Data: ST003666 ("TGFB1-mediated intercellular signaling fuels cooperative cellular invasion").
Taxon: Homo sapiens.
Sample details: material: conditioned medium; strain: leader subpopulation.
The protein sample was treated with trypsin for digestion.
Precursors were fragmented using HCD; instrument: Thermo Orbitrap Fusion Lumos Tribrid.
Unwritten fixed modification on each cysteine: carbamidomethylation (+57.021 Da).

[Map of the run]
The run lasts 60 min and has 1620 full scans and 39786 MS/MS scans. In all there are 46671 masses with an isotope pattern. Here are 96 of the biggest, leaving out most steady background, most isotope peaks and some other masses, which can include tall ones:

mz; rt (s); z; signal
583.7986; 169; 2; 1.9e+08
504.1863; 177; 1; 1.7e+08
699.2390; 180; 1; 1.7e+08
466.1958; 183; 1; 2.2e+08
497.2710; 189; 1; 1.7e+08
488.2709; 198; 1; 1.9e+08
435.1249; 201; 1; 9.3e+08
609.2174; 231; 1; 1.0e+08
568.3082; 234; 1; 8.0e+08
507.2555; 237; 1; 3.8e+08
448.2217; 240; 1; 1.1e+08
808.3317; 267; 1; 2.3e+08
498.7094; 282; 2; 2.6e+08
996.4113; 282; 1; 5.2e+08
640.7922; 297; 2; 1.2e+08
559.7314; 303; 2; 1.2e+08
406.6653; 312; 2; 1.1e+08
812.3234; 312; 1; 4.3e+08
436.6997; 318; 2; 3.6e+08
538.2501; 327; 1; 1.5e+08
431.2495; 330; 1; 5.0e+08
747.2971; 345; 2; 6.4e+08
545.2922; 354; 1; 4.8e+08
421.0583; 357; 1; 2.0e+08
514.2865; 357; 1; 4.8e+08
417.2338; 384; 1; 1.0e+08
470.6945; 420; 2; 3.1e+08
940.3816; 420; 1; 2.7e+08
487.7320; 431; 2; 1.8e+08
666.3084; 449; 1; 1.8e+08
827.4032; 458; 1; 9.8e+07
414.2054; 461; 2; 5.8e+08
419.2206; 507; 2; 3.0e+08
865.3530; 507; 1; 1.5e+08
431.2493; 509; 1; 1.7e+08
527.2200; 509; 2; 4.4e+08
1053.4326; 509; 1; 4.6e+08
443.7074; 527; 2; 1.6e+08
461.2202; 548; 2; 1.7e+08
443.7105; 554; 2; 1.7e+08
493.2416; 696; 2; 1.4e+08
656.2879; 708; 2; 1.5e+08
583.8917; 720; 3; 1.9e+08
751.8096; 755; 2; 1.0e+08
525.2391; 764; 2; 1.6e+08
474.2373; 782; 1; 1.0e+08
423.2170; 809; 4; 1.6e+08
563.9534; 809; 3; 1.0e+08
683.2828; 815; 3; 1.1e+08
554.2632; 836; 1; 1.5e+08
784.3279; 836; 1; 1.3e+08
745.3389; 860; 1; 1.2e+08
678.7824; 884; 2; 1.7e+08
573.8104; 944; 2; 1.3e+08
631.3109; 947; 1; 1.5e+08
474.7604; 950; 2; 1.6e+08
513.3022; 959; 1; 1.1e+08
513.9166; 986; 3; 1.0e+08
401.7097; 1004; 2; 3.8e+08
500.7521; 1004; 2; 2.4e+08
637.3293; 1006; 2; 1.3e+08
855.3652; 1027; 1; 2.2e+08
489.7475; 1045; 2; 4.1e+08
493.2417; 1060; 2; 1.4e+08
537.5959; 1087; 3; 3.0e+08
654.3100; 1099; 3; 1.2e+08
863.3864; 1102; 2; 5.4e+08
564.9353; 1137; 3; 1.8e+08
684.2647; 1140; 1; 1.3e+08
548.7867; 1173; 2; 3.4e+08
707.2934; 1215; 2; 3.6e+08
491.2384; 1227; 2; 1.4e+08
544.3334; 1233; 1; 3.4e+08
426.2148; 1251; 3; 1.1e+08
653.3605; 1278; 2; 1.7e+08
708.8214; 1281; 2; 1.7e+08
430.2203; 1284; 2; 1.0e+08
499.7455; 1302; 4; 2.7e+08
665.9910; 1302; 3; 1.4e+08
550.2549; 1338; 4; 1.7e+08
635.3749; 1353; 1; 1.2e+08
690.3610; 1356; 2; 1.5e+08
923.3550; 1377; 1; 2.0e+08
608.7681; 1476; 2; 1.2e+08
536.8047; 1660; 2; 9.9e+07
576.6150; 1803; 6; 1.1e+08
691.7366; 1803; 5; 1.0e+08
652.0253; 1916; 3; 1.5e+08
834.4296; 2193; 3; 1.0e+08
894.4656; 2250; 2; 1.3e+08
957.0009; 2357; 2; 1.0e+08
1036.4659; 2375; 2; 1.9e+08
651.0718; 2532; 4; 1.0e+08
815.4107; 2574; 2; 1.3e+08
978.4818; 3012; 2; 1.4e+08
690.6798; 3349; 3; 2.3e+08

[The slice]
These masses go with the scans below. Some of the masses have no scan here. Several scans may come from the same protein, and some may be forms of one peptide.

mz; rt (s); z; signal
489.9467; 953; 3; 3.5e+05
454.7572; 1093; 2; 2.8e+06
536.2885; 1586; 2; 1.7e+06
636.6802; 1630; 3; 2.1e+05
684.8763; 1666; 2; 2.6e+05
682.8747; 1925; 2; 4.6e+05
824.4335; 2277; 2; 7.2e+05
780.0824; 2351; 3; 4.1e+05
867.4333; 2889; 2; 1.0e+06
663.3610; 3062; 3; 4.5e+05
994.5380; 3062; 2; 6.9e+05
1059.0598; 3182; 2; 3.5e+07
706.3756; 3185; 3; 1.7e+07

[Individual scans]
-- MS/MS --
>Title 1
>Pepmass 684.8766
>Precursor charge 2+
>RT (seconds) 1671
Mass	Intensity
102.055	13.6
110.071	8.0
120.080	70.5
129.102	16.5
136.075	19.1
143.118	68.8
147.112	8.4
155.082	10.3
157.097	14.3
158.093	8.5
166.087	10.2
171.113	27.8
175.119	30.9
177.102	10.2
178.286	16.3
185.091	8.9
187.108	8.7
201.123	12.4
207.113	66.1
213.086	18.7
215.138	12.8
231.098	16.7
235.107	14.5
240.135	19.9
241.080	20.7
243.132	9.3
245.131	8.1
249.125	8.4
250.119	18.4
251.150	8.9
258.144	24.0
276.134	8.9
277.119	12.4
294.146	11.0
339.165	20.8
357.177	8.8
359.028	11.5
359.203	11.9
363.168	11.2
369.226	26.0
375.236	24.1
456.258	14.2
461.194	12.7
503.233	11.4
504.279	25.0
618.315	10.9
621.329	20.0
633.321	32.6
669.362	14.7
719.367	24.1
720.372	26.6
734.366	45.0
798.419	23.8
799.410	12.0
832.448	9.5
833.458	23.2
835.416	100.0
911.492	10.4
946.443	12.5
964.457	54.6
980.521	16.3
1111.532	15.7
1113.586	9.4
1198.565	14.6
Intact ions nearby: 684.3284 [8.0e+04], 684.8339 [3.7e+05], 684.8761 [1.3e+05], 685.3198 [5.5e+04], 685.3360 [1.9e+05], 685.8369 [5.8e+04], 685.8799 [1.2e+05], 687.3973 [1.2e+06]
Best candidate: GVVTTLENVSPPR 0.90
Ions assigned: 175.12 y1, 369.23 y3, 456.26 y4, 669.36 y6, 798.42 y7, 911.49 y8, 1113.59 y10, 157.10 b2, 158.09 y1-NH3, 129.10 a2, 102.06 immonium E

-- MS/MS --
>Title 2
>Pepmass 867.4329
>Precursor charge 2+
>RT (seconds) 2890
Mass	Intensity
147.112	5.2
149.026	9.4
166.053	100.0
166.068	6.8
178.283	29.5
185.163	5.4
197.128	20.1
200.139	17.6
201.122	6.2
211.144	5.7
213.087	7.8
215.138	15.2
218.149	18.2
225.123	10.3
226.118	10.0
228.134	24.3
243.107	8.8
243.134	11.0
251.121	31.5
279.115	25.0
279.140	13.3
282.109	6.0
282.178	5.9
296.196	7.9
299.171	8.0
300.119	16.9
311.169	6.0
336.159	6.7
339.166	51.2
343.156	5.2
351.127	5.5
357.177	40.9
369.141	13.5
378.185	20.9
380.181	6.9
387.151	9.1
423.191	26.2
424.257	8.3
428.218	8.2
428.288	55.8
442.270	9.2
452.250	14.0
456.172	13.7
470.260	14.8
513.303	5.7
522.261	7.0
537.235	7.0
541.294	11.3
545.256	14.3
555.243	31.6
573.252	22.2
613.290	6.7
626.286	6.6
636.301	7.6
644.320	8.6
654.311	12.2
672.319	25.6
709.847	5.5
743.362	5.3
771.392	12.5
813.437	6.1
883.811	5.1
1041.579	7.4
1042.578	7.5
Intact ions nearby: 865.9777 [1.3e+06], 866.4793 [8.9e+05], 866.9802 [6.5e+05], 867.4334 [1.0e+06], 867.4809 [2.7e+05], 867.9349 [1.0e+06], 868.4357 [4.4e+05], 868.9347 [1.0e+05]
Best candidate: EINLAPDSSSVVVSGLM(ox) 0.99
Ions assigned: 166.05 y1, 279.14 y2, 336.16 y3, 423.19 y4, 522.26 y5, 243.13 b2, 357.18 b3, 470.26 b4, 541.29 b5, 225.12 b2-H2O, 339.17 b3-H2O, 452.25 b4-H2O, 215.14 a2, 442.27 a4, 513.30 a5, 282.11 internal PDS-H2O, 299.17 internal NLA, 300.12 internal PDS, 387.15 internal PDSS, 573.25 internal PDSSSV

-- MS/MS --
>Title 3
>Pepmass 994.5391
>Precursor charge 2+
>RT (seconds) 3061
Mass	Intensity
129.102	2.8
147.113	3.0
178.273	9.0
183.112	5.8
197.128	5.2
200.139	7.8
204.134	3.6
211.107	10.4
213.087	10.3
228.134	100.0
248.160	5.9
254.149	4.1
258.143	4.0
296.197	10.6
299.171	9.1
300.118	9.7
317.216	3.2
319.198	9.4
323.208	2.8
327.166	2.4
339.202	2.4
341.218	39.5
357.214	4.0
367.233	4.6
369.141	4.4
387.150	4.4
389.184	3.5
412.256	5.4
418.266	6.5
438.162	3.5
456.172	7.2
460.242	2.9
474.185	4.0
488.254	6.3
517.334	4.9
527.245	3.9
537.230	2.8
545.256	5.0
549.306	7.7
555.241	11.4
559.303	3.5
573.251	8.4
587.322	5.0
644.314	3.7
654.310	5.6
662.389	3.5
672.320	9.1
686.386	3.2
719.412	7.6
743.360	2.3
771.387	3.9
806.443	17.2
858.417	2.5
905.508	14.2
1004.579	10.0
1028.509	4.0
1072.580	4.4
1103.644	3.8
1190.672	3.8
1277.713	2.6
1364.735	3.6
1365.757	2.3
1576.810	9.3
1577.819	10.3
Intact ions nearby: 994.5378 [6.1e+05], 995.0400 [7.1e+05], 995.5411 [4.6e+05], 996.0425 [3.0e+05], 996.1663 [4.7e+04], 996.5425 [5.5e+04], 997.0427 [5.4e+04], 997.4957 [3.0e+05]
Best candidate: INLAPDSSSVVVSGLMVATK 0.99
Ions assigned: 147.11 y1, 248.16 y2, 319.20 y3, 418.27 y4, 549.31 y5, 662.39 y6, 719.41 y7, 806.44 y8, 905.51 y9, 1004.58 y10, 1103.64 y11, 1190.67 y12, 1277.71 y13, 1364.74 y14, 1576.81 y16, 228.13 b2, 341.22 b3, 412.26 b4, 129.10 y1-H2O, 211.11 b2-NH3, 323.21 b3-H2O, 200.14 a2, 213.09 internal PD, 258.14 internal SGL, 299.17 internal NLA, 300.12 internal PDS, 357.21 internal VSGL, 387.15 internal PDSS, 389.18 internal SGLM, 474.19 internal PDSSS, 573.25 internal PDSSSV, 1577.82 y16+i

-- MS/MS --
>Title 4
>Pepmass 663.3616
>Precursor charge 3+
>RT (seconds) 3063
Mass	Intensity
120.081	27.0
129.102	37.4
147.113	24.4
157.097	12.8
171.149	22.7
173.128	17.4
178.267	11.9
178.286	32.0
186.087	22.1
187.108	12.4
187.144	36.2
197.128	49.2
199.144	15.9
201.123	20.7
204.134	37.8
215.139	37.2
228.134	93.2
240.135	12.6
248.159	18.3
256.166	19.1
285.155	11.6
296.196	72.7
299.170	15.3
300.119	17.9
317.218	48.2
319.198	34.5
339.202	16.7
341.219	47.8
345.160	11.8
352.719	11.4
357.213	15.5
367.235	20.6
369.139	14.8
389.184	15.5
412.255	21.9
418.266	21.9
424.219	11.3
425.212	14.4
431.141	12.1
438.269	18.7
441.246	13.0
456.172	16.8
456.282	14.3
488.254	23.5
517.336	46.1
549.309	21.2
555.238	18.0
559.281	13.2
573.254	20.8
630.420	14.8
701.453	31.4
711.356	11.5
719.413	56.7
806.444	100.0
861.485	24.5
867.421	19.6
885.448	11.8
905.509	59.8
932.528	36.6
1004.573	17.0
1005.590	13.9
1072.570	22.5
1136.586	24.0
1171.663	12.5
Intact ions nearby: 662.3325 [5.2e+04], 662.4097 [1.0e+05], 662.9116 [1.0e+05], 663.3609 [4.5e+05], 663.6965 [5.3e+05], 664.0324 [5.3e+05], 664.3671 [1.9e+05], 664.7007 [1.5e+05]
Same neutral mass as scan 3, in a different charge state and at about the same time. The peaks in common include that scan's y2, y3, y4, y5, y7, y8, y9 and y10.
Best candidate: INLAPDSSSVVVSGLMVATK 0.99
Ions assigned: 147.11 y1, 248.16 y2, 319.20 y3, 418.27 y4, 549.31 y5, 719.41 y7, 806.44 y8, 905.51 y9, 1004.57 y10, 228.13 b2, 341.22 b3, 412.26 b4, 711.36 b7, 129.10 y1-H2O, 201.12 y4-NH3^2, 867.42 b9-H2O, 299.17 internal NLA, 300.12 internal PDS, 357.21 internal VSGL, 389.18 internal SGLM, 573.25 internal PDSSSV

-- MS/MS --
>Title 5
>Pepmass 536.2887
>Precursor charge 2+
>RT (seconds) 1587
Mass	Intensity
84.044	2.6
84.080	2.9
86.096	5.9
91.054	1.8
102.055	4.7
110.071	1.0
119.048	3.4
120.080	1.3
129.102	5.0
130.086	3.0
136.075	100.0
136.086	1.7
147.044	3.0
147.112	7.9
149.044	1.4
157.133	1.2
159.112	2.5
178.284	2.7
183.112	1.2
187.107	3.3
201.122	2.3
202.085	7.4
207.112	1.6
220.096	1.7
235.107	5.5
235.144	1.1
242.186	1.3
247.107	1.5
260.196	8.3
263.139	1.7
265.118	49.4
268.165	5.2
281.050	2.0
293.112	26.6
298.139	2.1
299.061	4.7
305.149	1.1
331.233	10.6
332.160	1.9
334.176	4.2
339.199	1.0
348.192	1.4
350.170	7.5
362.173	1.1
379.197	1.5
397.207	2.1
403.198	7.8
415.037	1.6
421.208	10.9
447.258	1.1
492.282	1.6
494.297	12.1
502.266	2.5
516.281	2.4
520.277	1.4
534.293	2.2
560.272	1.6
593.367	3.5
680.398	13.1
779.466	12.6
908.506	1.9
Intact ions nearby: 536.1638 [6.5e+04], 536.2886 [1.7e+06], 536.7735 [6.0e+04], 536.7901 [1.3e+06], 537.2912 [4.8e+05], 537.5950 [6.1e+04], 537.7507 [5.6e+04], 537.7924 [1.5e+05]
Best candidate: YEVSVYALK 0.99
Ions assigned: 147.11 y1, 260.20 y2, 331.23 y3, 494.30 y4, 593.37 y5, 680.40 y6, 779.47 y7, 908.51 y8, 293.11 b2, 129.10 y1-H2O, 130.09 y1-NH3, 242.19 y2-H2O, 560.27 b5-H2O, 265.12 a2, 159.11 internal VS-CO, 187.11 internal VS, 207.11 internal YA-CO, 235.11 internal YA, 235.14 internal VY-CO, 263.14 internal VY, 332.16 internal SVY-H2O, 334.18 internal VYA, 348.19 internal YAL, 350.17 internal SVY, 421.21 internal SVYA, 447.26 internal VYAL, 84.04 immonium E-H2O, 84.08 immonium K-NH3, 86.10 immonium L/I, 102.06 immonium E, 136.08 immonium Y

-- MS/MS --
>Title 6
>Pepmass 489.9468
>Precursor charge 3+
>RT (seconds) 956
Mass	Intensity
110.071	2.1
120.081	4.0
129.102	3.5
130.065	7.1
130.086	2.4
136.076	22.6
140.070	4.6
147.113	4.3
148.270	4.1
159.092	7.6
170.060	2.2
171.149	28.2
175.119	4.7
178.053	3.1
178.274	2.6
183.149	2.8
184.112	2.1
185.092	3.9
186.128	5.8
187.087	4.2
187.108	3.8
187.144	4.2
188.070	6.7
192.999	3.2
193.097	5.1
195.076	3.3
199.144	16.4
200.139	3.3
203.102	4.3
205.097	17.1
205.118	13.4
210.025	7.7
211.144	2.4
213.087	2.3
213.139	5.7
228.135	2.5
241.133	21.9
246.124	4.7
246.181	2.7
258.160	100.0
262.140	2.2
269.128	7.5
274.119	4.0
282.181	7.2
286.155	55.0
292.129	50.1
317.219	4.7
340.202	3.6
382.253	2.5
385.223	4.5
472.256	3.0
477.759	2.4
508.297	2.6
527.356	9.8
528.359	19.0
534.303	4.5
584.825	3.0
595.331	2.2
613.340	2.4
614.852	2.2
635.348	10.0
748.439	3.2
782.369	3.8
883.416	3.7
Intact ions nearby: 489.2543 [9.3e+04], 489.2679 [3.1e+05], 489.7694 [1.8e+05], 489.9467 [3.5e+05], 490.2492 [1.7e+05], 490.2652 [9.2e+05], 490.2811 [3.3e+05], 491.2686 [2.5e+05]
Best candidate: VVTTLENVSPPRR 0.90
Ions assigned: 175.12 y1, 477.76 y8^2, 534.30 y9^2, 584.83 y10^2, 635.35 y11^2, 199.14 b2, 508.30 y4-NH3, 595.33 y5-NH3, 282.18 b3-H2O, 171.15 a2

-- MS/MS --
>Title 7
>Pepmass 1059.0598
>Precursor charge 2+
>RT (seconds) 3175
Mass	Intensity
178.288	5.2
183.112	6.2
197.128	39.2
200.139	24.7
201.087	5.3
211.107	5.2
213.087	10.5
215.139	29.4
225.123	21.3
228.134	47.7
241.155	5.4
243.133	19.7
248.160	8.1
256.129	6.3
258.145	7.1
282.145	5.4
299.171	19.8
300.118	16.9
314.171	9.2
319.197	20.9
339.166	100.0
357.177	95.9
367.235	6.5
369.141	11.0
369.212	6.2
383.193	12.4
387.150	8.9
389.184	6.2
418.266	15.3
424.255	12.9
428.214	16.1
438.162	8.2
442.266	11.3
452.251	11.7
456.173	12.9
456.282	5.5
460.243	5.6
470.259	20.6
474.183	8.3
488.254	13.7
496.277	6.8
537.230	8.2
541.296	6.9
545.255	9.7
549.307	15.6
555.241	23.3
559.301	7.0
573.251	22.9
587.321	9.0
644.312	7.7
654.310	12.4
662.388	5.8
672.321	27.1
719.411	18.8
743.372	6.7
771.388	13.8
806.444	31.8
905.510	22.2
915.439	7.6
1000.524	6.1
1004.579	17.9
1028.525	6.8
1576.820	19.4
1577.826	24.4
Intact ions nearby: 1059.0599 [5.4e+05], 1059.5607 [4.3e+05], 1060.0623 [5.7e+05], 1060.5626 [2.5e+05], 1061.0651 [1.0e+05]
Against scan 3, this peptide measures about 129.04 Da heavier. Shared peaks include scan 3's y4, y5, y6, y7, y8, y9, y10 and y16. Moved by the same mass: that scan's b2 to 357.18 (b3 here), b3 to 470.26 (b4 here), b4 to 541.30 (b5 here).
Best candidate: EINLAPDSSSVVVSGLMVATK 0.99
Ions assigned: 248.16 y2, 319.20 y3, 418.27 y4, 549.31 y5, 662.39 y6, 719.41 y7, 806.44 y8, 905.51 y9, 1004.58 y10, 1576.82 y16, 243.13 b2, 357.18 b3, 470.26 b4, 541.30 b5, 225.12 b2-H2O, 339.17 b3-H2O, 452.25 b4-H2O, 215.14 a2, 442.27 a4, 200.14 internal IN-CO, 213.09 internal PD, 228.13 internal IN, 258.15 internal SGL, 299.17 internal NLA, 300.12 internal PDS, 387.15 internal PDSS, 389.18 internal SGLM, 474.18 internal PDSSS, 573.25 internal PDSSSV, 1577.83 y16+i

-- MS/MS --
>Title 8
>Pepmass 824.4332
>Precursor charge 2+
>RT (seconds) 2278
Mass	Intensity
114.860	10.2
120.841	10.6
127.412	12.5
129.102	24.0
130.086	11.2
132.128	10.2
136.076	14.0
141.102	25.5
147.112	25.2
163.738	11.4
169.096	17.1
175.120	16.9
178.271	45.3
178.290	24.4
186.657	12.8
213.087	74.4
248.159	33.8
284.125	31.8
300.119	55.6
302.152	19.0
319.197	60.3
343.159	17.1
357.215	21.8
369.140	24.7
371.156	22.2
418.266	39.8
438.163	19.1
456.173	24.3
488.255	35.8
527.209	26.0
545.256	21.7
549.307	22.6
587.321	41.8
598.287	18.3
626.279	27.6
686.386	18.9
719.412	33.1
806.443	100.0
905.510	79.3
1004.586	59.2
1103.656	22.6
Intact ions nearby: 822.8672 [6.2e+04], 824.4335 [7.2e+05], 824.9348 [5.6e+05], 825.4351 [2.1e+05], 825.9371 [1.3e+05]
Compared with scan 4, the neutral mass is about 340.21 Da lighter. The peaks in common include scan 4's y2, y3, y4, y5, y7, y8, y9 and y10.
Best candidate: APDSSSVVVSGLMVATK 0.99
Ions assigned: 147.11 y1, 248.16 y2, 319.20 y3, 418.27 y4, 549.31 y5, 719.41 y7, 806.44 y8, 905.51 y9, 1004.59 y10, 1103.66 y11, 169.10 b2, 284.13 b3, 371.16 b4, 129.10 y1-H2O, 130.09 y1-NH3, 527.21 b6-H2O, 626.28 b7-H2O, 141.10 a2, 343.16 a4, 213.09 internal PD, 300.12 internal PDS, 302.15 internal GLM, 357.22 internal VSGL

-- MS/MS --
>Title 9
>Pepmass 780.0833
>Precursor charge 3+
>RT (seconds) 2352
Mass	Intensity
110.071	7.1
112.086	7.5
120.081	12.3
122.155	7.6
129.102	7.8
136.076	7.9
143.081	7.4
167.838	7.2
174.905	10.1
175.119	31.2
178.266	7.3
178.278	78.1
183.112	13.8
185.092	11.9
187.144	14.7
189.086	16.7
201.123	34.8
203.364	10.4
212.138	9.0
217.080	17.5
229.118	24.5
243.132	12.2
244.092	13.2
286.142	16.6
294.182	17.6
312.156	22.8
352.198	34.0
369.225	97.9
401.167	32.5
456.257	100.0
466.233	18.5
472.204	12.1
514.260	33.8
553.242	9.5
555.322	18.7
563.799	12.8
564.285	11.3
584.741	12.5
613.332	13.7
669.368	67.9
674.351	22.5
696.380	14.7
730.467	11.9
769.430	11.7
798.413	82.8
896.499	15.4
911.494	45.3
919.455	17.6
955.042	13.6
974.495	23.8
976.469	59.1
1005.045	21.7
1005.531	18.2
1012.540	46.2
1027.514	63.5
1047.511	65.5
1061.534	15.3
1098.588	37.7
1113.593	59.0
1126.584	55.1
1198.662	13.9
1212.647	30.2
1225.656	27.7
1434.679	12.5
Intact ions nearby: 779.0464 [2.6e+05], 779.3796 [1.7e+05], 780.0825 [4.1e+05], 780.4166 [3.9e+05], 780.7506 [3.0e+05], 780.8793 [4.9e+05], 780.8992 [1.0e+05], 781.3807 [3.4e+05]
Relative to scan 1, the neutral mass is about 969.49 Da heavier. Recurring here: that scan's y1, y3, y4, y6, y7, y8 and y10. Shifted by that mass: scan 1's b2 to 1126.58 (b11 here).
Best candidate: DTLTSRPAQGVVTTLENVSPPR 0.99
Ions assigned: 175.12 y1, 369.23 y3, 456.26 y4, 555.32 y5, 669.37 y6, 798.41 y7, 911.49 y8, 1012.54 y9, 1113.59 y10, 1212.65 y11, 1005.05 y19^2, 217.08 b2, 674.35 b6, 1027.51 b10, 514.26 b10^2, 1126.58 b11, 563.80 b11^2, 1225.66 b12, 613.33 b12^2, 352.20 y3-NH3, 312.16 b3-H2O, 189.09 a2, 1098.59 a11, 183.11 internal VT-H2O, 185.09 internal SP, 201.12 internal VT, 243.13 internal LE, 244.09 internal EN, 112.09 immonium R-NH3

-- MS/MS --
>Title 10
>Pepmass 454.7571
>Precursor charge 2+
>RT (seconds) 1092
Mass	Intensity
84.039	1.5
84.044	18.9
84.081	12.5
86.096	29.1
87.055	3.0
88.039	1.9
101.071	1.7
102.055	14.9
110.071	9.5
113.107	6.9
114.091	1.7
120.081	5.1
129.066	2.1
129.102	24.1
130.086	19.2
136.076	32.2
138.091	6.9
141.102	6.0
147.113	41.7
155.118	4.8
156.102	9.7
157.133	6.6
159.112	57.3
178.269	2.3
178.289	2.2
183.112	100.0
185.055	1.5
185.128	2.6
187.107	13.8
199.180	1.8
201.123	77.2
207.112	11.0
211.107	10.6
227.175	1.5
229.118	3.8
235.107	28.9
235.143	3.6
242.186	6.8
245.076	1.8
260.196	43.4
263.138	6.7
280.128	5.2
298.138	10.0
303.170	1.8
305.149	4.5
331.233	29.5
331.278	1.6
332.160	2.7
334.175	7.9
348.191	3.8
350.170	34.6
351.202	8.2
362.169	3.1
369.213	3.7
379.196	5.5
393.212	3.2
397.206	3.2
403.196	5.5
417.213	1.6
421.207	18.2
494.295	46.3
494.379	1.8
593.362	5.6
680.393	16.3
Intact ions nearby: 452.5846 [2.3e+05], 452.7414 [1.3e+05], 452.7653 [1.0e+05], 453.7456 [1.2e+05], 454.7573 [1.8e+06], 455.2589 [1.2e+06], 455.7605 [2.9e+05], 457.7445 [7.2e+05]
Compared with scan 5, the neutral mass is about 163.06 Da lighter. Recurring here: that scan's y1, y2, y3, y4, y5 and y6.
Best candidate: EVSVYALK 0.99
Ions assigned: 147.11 y1, 260.20 y2, 331.23 y3, 494.30 y4, 593.36 y5, 680.39 y6, 229.12 b2, 129.10 y1-H2O, 130.09 y1-NH3, 242.19 y2-H2O, 211.11 b2-H2O, 298.14 b3-H2O, 397.21 b4-H2O, 102.06 a1, 201.12 a2, 157.13 internal AL-CO, 159.11 internal VS-CO, 185.13 internal AL, 187.11 internal VS, 207.11 internal YA-CO, 235.11 internal YA, 235.14 internal VY-CO, 263.14 internal VY, 332.16 internal SVY-H2O, 334.18 internal VYA, 348.19 internal YAL, 350.17 internal SVY, 421.21 internal SVYA, 84.04 immonium E-H2O, 84.08 immonium K-NH3, 86.10 immonium L/I, 136.08 immonium Y

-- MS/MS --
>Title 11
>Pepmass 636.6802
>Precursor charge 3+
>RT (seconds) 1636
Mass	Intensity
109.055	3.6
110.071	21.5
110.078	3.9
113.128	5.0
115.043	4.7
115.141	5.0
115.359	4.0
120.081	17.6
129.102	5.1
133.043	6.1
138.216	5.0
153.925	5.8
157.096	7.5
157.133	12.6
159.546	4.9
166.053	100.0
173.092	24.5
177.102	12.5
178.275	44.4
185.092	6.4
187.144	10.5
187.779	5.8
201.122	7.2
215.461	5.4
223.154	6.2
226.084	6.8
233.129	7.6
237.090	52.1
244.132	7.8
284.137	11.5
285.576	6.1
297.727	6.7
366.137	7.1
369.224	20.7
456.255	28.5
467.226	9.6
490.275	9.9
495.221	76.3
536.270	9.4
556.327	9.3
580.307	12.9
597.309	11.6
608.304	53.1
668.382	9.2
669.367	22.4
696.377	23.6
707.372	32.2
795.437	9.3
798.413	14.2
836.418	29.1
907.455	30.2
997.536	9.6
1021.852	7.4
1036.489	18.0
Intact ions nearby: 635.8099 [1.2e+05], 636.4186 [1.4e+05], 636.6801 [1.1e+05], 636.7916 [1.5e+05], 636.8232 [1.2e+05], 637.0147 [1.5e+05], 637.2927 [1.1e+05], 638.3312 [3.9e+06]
Compared with scan 9, the neutral mass is about 430.21 Da lighter. The peaks in common include scan 9's y3, y4, y6 and y7. Moved by the same mass: scan 9's b10 to 597.31 (b6 here), b11 to 696.38 (b7 here), b12 to 795.44 (b8 here).
Best candidate: SRPAQGVVTTLENVSPPR 0.90
Ions assigned: 369.22 y3, 456.26 y4, 669.37 y6, 798.41 y7, 597.31 b6, 696.38 b7, 795.44 b8, 997.54 b10, 668.38 a7

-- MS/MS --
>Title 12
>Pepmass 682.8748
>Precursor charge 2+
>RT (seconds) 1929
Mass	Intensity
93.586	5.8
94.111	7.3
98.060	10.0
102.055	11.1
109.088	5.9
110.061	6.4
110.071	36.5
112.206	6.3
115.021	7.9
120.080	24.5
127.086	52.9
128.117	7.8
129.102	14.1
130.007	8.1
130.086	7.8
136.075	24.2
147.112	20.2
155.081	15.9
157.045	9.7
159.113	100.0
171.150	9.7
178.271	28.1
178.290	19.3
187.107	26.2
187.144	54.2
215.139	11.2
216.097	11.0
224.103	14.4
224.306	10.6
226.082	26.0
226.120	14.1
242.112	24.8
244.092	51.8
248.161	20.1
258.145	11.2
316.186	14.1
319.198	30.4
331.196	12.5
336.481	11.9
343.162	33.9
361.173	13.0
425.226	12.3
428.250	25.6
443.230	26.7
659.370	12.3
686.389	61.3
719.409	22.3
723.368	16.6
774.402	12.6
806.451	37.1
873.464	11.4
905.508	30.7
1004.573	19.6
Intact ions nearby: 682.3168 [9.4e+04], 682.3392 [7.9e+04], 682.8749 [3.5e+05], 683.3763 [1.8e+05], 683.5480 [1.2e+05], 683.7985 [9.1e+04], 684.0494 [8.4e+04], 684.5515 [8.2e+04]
Relative to scan 8, this peptide measures about 283.12 Da lighter. The peaks in common include that scan's y1, y2, y3, y7, y8, y9 and y10.
Best candidate: SSSVVVSGLMVATK 0.99
Ions assigned: 147.11 y1, 248.16 y2, 319.20 y3, 719.41 y7, 806.45 y8, 905.51 y9, 1004.57 y10, 361.17 b4, 129.10 y1-H2O, 130.09 y1-NH3, 244.09 b3-H2O, 343.16 b4-H2O, 258.15 internal SGL

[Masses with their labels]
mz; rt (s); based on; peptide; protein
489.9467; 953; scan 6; VVTTLENVSPPRR; FN1
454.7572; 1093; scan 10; EVSVYALK; FN1
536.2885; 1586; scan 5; YEVSVYALK; FN1
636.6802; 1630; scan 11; SRPAQGVVTTLENVSPPR; FN1
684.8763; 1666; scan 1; GVVTTLENVSPPR; FN1
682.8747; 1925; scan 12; SSSVVVSGLMVATK; FN1
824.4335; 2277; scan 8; APDSSSVVVSGLMVATK; FN1
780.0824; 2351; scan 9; DTLTSRPAQGVVTTLENVSPPR; FN1
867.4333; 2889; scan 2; EINLAPDSSSVVVSGLM(ox); FN1
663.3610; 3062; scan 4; INLAPDSSSVVVSGLMVATK; FN1
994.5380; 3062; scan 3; INLAPDSSSVVVSGLMVATK; FN1
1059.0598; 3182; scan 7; EINLAPDSSSVVVSGLMVATK; FN1
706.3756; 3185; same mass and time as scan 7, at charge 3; EINLAPDSSSVVVSGLMVATK; FN1

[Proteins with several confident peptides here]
- Scans 1, 2, 3, 4, 5, 6, 7, 8, 9, 10, 11 and 12: 11 peptides of Fibronectin (FN1, P02751). These scans cover residues 1858-1910 of its 2477 residues.